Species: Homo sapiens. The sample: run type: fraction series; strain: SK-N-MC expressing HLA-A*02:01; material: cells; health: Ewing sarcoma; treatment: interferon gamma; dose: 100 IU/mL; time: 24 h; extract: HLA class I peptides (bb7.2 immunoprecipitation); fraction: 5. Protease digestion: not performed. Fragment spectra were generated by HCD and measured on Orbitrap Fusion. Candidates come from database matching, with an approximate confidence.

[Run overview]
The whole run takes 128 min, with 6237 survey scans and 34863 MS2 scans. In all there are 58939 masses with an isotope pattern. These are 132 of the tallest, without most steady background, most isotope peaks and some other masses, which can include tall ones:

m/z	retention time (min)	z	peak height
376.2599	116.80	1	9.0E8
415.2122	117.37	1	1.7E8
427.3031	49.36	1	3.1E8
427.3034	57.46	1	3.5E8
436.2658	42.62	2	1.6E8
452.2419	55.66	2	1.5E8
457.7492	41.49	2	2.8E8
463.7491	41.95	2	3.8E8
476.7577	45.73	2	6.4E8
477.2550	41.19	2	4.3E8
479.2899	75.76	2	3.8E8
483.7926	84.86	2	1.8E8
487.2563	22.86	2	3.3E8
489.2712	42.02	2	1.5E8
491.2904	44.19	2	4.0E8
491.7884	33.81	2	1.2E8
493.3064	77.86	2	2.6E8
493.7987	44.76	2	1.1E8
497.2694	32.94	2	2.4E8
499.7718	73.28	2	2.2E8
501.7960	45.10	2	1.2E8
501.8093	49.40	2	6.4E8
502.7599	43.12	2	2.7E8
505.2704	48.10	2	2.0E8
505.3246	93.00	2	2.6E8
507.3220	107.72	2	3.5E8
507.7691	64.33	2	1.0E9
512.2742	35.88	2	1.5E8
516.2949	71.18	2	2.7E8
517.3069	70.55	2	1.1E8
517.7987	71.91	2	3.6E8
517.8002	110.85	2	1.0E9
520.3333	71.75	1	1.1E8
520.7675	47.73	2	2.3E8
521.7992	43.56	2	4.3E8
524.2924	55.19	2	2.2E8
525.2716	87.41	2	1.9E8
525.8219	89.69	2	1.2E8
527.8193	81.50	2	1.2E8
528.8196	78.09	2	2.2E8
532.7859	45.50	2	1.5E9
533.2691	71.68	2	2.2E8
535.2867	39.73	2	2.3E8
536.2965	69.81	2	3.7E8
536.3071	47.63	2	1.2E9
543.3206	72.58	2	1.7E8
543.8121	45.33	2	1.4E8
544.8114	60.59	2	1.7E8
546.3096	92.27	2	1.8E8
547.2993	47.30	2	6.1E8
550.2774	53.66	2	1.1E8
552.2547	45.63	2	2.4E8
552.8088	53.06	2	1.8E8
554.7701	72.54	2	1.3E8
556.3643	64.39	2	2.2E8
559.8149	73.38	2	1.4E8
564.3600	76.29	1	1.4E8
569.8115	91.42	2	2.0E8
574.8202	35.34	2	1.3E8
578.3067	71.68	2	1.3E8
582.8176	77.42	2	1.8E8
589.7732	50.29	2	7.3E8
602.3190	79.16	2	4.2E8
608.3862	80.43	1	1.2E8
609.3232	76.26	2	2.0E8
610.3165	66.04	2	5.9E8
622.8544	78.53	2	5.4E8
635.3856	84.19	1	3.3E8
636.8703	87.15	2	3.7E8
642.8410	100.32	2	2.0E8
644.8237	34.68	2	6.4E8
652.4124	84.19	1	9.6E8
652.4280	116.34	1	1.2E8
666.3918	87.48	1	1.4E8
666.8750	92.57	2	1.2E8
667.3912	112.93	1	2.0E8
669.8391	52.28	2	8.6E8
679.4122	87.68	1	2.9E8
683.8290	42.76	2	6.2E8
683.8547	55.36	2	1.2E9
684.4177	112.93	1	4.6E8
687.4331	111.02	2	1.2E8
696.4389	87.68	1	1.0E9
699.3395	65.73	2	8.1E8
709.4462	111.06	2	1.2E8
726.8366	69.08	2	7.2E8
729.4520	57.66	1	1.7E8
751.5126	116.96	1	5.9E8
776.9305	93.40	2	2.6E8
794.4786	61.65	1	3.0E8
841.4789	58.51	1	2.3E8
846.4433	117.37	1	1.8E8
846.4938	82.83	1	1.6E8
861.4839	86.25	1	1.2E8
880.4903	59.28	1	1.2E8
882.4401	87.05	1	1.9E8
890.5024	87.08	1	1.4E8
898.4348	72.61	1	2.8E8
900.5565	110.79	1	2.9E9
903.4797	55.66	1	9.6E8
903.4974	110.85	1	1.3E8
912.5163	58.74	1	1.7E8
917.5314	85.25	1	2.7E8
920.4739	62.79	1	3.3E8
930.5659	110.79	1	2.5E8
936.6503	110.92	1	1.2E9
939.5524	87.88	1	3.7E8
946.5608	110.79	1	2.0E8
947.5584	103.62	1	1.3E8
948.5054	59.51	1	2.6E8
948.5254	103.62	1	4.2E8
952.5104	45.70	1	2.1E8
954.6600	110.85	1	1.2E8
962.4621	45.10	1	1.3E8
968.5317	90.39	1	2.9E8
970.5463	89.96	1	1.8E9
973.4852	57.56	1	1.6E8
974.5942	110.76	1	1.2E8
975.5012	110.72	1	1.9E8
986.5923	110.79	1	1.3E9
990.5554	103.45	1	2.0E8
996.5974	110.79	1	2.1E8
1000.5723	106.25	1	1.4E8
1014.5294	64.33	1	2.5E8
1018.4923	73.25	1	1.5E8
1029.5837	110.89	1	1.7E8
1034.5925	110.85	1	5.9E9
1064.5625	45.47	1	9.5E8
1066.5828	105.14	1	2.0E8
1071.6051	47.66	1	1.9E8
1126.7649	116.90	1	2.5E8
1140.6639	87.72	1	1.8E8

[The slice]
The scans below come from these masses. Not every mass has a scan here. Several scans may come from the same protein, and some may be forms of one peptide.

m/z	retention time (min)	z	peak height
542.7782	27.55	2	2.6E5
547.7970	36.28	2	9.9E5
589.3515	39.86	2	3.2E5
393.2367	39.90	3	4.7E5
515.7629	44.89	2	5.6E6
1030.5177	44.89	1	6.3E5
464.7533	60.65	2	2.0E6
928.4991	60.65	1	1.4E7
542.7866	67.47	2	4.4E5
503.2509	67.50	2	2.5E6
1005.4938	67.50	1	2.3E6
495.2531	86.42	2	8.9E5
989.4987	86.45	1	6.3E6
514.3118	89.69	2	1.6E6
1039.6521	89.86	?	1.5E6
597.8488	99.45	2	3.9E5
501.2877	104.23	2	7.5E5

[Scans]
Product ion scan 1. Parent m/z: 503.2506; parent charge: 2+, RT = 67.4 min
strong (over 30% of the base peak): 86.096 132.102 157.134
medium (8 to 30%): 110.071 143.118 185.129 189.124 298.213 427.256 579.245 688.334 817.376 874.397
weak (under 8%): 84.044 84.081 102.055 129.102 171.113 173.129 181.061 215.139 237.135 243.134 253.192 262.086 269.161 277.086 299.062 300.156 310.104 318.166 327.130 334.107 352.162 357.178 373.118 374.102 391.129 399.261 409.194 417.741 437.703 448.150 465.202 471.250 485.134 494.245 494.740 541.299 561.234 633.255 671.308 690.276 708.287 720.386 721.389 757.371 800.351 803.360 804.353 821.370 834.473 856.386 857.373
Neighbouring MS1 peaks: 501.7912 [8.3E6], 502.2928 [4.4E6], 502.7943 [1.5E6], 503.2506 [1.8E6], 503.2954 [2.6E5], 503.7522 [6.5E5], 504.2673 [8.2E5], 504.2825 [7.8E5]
Best candidate: ALLENM(ox)EGL
P(correct): 99%
Could also be: none
Assignments: 132.10 = y1, 189.12 = y2, 318.17 = y3, 465.20 = y4, 579.25 = y5, 708.29 = y6, 821.37 = y7, 185.13 = b2, 298.21 = b3, 427.26 = b4, 541.30 = b5, 688.33 = b6, 817.38 = b7, 874.40 = b8, 171.11 = y2-H2O, 300.16 = y3-H2O, 561.23 = y5-H2O, 690.28 = y6-H2O, 757.37 = y7-CH4SO, 803.36 = y7-H2O, 804.35 = y7-NH3, 671.31 = b6-NH3, 800.35 = b7-NH3, 856.39 = b8-H2O, 857.37 = b8-NH3, 157.13 = a2, 399.26 = a4, 471.25 = precursor-CH4SO^2, 494.25 = precursor-H2O^2, 494.74 = precursor-NH3^2, 215.14 = LE-CO internal, 243.13 = LE internal, 262.09 = NM(ox) internal, 277.09 = M(ox)E internal, 334.11 = M(ox)EG internal, 357.18 = LEN internal, 373.12 = ENM(ox)-H2O internal, 391.13 = ENM(ox) internal, 448.15 = NM(ox)EG internal, 84.04 = immonium E-H2O, 86.10 = immonium L/I, 102.06 = immonium E

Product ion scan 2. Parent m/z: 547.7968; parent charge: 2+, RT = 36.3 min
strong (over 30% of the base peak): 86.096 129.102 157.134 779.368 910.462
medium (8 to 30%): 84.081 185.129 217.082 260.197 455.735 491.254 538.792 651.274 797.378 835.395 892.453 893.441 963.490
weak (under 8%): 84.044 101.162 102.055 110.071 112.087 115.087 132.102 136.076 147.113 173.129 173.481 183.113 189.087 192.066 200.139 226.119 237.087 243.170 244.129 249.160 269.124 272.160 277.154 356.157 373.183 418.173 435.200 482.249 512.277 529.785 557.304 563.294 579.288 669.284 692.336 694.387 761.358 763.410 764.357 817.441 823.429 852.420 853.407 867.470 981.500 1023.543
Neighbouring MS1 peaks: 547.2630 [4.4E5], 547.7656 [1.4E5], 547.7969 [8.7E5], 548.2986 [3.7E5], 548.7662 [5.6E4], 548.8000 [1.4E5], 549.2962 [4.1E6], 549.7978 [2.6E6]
Best candidate: ALSERYDKL
P(correct): 99%
Could also be: none
Assignments: 132.10 = y1, 260.20 = y2, 694.39 = y5, 823.43 = y6, 910.46 = y7, 455.74 = y7^2, 1023.54 = y8, 512.28 = y8^2, 185.13 = b2, 272.16 = b3, 557.30 = b5, 835.40 = b7, 963.49 = b8, 482.25 = b8^2, 243.17 = y2-NH3, 892.45 = y7-H2O, 893.44 = y7-NH3, 157.13 = a2, 538.79 = precursor-H2O^2, 189.09 = SE-CO internal, 217.08 = SE internal, 244.13 = DK internal, 373.18 = SER internal, 435.20 = RYD internal, 563.29 = RYDK internal, 84.04 = immonium E-H2O, 84.08 = immonium K-NH3, 86.10 = immonium L/I, 102.06 = immonium E, 112.09 = immonium R-NH3, 136.08 = immonium Y

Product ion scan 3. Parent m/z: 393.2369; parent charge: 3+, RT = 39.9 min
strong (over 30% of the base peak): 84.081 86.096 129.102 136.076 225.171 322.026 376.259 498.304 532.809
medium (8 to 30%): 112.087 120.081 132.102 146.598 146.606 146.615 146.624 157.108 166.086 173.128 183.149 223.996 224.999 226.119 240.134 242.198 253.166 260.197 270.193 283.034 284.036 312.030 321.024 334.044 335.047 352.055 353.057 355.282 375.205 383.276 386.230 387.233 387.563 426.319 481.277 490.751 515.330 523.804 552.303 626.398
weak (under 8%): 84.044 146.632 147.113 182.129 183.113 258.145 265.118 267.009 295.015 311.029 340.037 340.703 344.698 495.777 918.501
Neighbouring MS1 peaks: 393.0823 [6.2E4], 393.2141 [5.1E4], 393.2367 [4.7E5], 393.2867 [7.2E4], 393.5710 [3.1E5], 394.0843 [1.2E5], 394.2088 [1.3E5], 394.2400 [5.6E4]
Best candidate: RIIDKYEKI
P(correct): 99%
Could also be: none
Assignments: 132.10 = y1, 260.20 = y2, 552.30 = y4, 340.70 = y5^2, 270.19 = b2, 383.28 = b3, 498.30 = b4, 626.40 = b5, 918.50 = b7, 523.80 = b8^2, 253.17 = b2-NH3, 481.28 = b4-NH3, 386.23 = b6-H2O^2, 242.20 = a2, 355.28 = a3, 387.23 = precursor-H2O^3, 387.56 = precursor-NH3^3, 84.04 = immonium E-H2O, 84.08 = immonium K-NH3, 86.10 = immonium L/I, 112.09 = immonium R-NH3, 136.08 = immonium Y

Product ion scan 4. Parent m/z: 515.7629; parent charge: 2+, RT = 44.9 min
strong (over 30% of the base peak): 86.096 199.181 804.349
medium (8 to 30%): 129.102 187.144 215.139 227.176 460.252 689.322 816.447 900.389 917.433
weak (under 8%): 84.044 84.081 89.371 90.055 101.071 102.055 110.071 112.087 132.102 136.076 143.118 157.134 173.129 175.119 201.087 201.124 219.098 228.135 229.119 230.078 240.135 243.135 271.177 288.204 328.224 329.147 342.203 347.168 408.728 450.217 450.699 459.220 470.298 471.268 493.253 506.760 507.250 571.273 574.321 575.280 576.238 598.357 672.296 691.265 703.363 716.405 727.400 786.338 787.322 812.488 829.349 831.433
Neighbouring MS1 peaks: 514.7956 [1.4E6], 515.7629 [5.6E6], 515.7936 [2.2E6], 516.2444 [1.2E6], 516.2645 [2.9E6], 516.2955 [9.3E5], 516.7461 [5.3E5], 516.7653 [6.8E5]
Best candidate: ILDNDGDRL
P(correct): 99%
Could also be: none
Assignments: 132.10 = y1, 288.20 = y2, 460.25 = y4, 575.28 = y5, 689.32 = y6, 804.35 = y7, 917.43 = y8, 459.22 = y8^2, 227.18 = b2, 342.20 = b3, 571.27 = b5, 450.22 = b8^2, 271.18 = y2-NH3, 672.30 = y6-NH3, 786.34 = y7-H2O, 787.32 = y7-NH3, 199.18 = a2, 506.76 = precursor-H2O^2, 507.25 = precursor-NH3^2, 201.12 = LD-CO internal, 229.12 = LD internal, 230.08 = DN internal, 86.10 = immonium L/I, 112.09 = immonium R-NH3
Another precursor seems to contribute: TLIEKVQEA (2+, m/z 515.79): 90.06 = y1, 215.14 = b2, 219.10 = y2, 328.22 = b3, 574.32 = y5, 703.36 = y6, 812.49 = b7, 816.45 = y7

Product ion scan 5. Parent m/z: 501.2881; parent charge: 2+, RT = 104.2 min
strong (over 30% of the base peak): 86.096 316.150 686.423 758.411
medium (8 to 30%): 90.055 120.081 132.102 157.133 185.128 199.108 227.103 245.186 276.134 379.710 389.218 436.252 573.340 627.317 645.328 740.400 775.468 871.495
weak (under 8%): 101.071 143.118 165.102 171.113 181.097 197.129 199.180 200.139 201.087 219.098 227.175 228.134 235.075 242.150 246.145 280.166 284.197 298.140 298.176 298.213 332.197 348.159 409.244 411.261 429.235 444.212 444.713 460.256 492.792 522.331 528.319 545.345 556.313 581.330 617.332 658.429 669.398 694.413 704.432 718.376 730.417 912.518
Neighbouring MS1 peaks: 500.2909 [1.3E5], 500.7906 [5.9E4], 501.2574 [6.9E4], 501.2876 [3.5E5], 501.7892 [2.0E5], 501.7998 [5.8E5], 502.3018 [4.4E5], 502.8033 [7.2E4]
Best candidate: AIFQLIPEA
P(correct): 50%
Could also be: ALFQLIPEA (50%)
I/L variants: identical fragment masses.
Assignments (best match): 90.06 = y1, 219.10 = y2, 316.15 = y3, 429.24 = y4, 185.13 = b2, 332.20 = b3, 460.26 = b4, 573.34 = b5, 686.42 = b6, 912.52 = b8, 201.09 = y2-H2O, 298.14 = y3-H2O, 556.31 = b5-NH3, 669.40 = b6-NH3, 157.13 = a2, 545.35 = a5, 658.43 = a6, 199.11 = PE-CO internal, 199.18 = LI-CO internal, 227.10 = PE internal, 227.18 = LI internal, 242.15 = QL internal, 276.13 = FQ internal, 389.22 = IFQ internal, 86.10 = immonium L/I, 101.07 = immonium Q, 120.08 = immonium F

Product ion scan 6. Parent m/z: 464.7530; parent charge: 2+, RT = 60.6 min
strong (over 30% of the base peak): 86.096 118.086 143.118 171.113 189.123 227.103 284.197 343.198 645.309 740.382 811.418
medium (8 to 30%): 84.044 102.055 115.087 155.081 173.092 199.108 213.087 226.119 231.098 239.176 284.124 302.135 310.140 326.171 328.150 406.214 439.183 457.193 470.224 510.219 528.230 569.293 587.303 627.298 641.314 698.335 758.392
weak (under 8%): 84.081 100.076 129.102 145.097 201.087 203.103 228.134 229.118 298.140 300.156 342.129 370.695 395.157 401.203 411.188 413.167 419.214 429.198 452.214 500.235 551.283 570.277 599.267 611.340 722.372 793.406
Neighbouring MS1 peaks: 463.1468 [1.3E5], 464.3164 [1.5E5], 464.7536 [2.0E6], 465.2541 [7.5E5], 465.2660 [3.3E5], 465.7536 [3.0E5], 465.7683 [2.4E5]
Best candidate: AVIPETEAV
P(correct): 99%
Could also be: none
Assignments: 118.09 = y1, 189.12 = y2, 419.21 = y4, 645.31 = y6, 758.39 = y7, 171.11 = b2, 284.20 = b3, 611.34 = b6, 740.38 = b7, 811.42 = b8, 100.08 = y1-H2O, 300.16 = y3-H2O, 401.20 = y4-H2O, 627.30 = y6-H2O, 722.37 = b7-H2O, 793.41 = b8-H2O, 143.12 = a2, 173.09 = EA-CO internal, 199.11 = PE-CO internal, 201.09 = EA internal, 203.10 = ET-CO internal, 213.09 = ET-H2O internal, 227.10 = PE internal, 231.10 = ET internal, 284.12 = TEA-H2O internal, 302.14 = TEA internal, 310.14 = PET-H2O internal, 328.15 = PET internal, 457.19 = PETE internal, 528.23 = PETEA internal, 84.04 = immonium E-H2O, 86.10 = immonium L/I, 102.06 = immonium E

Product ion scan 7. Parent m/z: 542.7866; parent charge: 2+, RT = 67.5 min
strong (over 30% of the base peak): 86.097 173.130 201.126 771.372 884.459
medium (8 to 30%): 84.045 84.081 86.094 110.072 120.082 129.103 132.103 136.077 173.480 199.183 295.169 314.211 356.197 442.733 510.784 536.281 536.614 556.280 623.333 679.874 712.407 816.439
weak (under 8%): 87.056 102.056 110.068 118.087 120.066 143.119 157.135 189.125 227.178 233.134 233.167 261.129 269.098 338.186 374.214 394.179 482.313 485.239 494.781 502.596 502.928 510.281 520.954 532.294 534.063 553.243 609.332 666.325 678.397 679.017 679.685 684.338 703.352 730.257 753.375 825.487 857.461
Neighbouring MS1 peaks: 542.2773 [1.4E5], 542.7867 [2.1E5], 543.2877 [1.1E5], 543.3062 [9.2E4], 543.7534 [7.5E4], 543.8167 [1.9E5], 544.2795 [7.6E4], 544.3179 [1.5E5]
Best candidate: SLISQAEHSL
P(correct): 99%
Could also be: none
Assignments: 132.10 = y1, 356.20 = y3, 485.24 = y4, 556.28 = y5, 684.34 = y6, 771.37 = y7, 884.46 = y8, 442.73 = y8^2, 201.13 = b2, 314.21 = b3, 338.19 = y3-H2O, 666.33 = y6-H2O, 173.13 = a2, 199.18 = LI-CO internal, 227.18 = LI internal, 84.05 = immonium E-H2O, 86.10 = immonium L/I, 102.06 = immonium E, 110.07 = immonium H

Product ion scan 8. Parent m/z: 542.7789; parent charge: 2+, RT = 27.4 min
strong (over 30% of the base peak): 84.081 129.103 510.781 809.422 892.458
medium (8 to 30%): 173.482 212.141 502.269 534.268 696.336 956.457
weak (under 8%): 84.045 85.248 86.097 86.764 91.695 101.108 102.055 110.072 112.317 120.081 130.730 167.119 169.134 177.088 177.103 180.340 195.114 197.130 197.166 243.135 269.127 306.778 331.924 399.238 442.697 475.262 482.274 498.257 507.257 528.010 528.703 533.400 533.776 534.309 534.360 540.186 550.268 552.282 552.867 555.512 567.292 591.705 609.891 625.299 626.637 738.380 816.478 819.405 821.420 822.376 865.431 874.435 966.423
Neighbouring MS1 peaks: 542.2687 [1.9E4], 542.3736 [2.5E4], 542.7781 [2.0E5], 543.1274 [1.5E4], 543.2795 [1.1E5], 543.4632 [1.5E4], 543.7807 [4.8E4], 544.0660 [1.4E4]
Best candidate: KM(ox)LERSFSA
P(correct): 95%
Could also be: none
Assignments: 177.09 = y2, 567.29 = y5, 696.34 = y6, 809.42 = y7, 956.46 = y8, 498.26 = b8^2, 550.27 = y5-NH3, 892.46 = y8-CH4SO, 212.14 = b2-CH4SO, 101.11 = a1, 510.78 = precursor-CH4SO^2, 533.78 = precursor-H2O^2, 534.27 = precursor-NH3^2, 399.24 = LER internal, 84.05 = immonium E-H2O, 84.08 = immonium K-NH3, 86.10 = immonium L/I, 102.06 = immonium E, 120.08 = immonium F

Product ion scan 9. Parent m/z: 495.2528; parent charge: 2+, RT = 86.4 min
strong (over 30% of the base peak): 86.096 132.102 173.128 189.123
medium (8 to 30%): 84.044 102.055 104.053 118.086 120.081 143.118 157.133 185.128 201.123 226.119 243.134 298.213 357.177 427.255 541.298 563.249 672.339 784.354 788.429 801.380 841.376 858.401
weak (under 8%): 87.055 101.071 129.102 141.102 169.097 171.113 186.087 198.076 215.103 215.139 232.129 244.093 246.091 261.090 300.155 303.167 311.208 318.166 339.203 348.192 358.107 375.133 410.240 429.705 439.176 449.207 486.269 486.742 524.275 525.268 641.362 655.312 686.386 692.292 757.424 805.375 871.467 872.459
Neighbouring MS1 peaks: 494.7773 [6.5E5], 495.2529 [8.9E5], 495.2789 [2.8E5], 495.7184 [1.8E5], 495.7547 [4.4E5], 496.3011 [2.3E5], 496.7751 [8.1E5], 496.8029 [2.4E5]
Against scan 1, the neutral mass is about 16.00 Da lighter. Recurring here: that scan's b2, b3, b4, b5, y1, y2 and y3. Shifted by that mass: that scan's b6 to 672.34, b7 to 801.38, b8 to 858.40, y4 to 449.21, y5 to 563.25.
Best candidate: ALLENMEGL
P(correct): 99%
Could also be: none
Assignments: 132.10 = y1, 189.12 = y2, 318.17 = y3, 449.21 = y4, 563.25 = y5, 692.29 = y6, 805.38 = y7, 185.13 = b2, 298.21 = b3, 427.26 = b4, 541.30 = b5, 672.34 = b6, 801.38 = b7, 858.40 = b8, 171.11 = y2-H2O, 300.16 = y3-H2O, 524.28 = b5-NH3, 655.31 = b6-NH3, 784.35 = b7-NH3, 841.38 = b8-NH3, 157.13 = a2, 486.74 = precursor-NH3^2, 215.14 = LE-CO internal, 243.13 = LE internal, 244.09 = EN internal, 246.09 = NM internal, 261.09 = ME internal, 357.18 = LEN internal, 375.13 = ENM internal, 84.04 = immonium E-H2O, 86.10 = immonium L/I, 87.06 = immonium N, 102.06 = immonium E, 104.05 = immonium M
Another precursor seems to contribute: TVFPAGLANV (2+, m/z 494.78): 118.09 = y1, 201.12 = b2, 232.13 = y2, 303.17 = y3, 348.19 = b3, 641.36 = y7, 686.39 = b7, 757.42 = b8, 788.43 = y8, 871.47 = b9

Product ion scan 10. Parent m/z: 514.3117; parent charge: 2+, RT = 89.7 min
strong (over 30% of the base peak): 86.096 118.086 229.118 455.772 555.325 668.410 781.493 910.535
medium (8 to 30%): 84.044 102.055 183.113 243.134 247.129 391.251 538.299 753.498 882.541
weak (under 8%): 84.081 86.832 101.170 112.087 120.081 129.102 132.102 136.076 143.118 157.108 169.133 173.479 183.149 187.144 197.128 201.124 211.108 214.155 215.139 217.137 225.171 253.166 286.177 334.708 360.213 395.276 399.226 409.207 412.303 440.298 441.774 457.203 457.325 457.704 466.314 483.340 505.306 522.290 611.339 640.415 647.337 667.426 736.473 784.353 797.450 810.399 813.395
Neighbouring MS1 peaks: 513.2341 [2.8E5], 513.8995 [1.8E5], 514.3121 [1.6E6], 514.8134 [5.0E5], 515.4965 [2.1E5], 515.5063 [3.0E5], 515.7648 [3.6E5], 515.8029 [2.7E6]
Best candidate: RLGLDILEV
P(correct): 99%
Could also be: none
Assignments: 118.09 = y1, 247.13 = y2, 360.21 = y3, 440.30 = b4, 555.33 = b5, 668.41 = b6, 334.71 = b6^2, 781.49 = b7, 391.25 = b7^2, 910.54 = b8, 455.77 = b8^2, 229.12 = y2-H2O, 253.17 = b2-NH3, 538.30 = b5-NH3, 412.30 = a4, 640.42 = a6, 753.50 = a7, 882.54 = a8, 505.31 = precursor-H2O^2, 215.14 = LE-CO internal, 243.13 = LE internal, 399.23 = LGLD internal, 84.04 = immonium E-H2O, 86.10 = immonium L/I, 102.06 = immonium E, 112.09 = immonium R-NH3

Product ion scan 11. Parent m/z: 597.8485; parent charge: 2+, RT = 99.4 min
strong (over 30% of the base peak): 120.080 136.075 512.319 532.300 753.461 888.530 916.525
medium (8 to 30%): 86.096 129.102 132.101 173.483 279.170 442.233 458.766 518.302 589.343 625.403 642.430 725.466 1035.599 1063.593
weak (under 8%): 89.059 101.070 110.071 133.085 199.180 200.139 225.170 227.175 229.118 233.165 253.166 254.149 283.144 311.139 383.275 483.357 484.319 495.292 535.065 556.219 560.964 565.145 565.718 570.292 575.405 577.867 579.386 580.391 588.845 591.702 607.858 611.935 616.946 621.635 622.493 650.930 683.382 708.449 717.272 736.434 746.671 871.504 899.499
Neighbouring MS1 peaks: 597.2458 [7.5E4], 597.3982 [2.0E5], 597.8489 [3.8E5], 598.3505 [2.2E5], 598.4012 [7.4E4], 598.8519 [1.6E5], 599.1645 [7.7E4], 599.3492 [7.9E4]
Best candidate: RLLELQYFI
P(correct): 99%
Could also be: none
Assignments: 132.10 = y1, 279.17 = y2, 442.23 = y3, 570.29 = y4, 683.38 = y5, 383.28 = b3, 512.32 = b4, 625.40 = b5, 753.46 = b6, 916.53 = b7, 458.77 = b7^2, 1063.59 = b8, 532.30 = b8^2, 253.17 = b2-NH3, 495.29 = b4-NH3, 736.43 = b6-NH3, 899.50 = b7-NH3, 725.47 = a6, 888.53 = a7, 1035.60 = a8, 588.85 = precursor-H2O^2, 199.18 = LL-CO internal, 227.18 = LL internal, 283.14 = YF-CO internal, 311.14 = YF internal, 86.10 = immonium L/I, 101.07 = immonium Q, 120.08 = immonium F, 136.08 = immonium Y

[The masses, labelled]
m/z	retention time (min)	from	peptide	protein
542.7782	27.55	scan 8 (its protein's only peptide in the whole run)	KM(ox)LERSFSA	ZBTB41 (rests on one peptide)
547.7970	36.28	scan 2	ALSERYDKL	MID1
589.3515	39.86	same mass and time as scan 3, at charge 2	RIIDKYEKI	NOC3L
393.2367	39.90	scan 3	RIIDKYEKI	NOC3L
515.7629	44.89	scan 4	ILDNDGDRL	COPZ1
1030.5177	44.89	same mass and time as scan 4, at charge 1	ILDNDGDRL	COPZ1
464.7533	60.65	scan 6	AVIPETEAV	COASY
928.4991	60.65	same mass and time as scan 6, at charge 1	AVIPETEAV	COASY
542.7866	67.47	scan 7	SLISQAEHSL	MID1
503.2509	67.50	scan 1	ALLENM(ox)EGL	COPZ1
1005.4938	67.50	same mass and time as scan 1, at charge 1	ALLENM(ox)EGL	COPZ1
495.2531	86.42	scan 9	ALLENMEGL	COPZ1
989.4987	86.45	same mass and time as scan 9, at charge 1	ALLENMEGL	COPZ1
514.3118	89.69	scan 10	RLGLDILEV	DHX40
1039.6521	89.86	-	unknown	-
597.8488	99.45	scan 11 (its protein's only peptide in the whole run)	RLLELQYFI	GLG1 (rests on one peptide)
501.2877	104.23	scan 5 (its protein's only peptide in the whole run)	AIFQLIPEA (I or L uncertain)	SLC39A8 (or a close relative) (rests on one peptide)

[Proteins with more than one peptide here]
- Scans 1, 4 and 9: 2 peptides of Coatomer subunit zeta-1 (COPZ1, P61923). These scans cover residues 18-26 and 113-121 of its 177 residues.
- Scans 2 and 7: 2 peptides of E3 ubiquitin-protein ligase Midline-1 (MID1, O15344). These scans cover residues 211-219 and 311-320 of its 667 residues.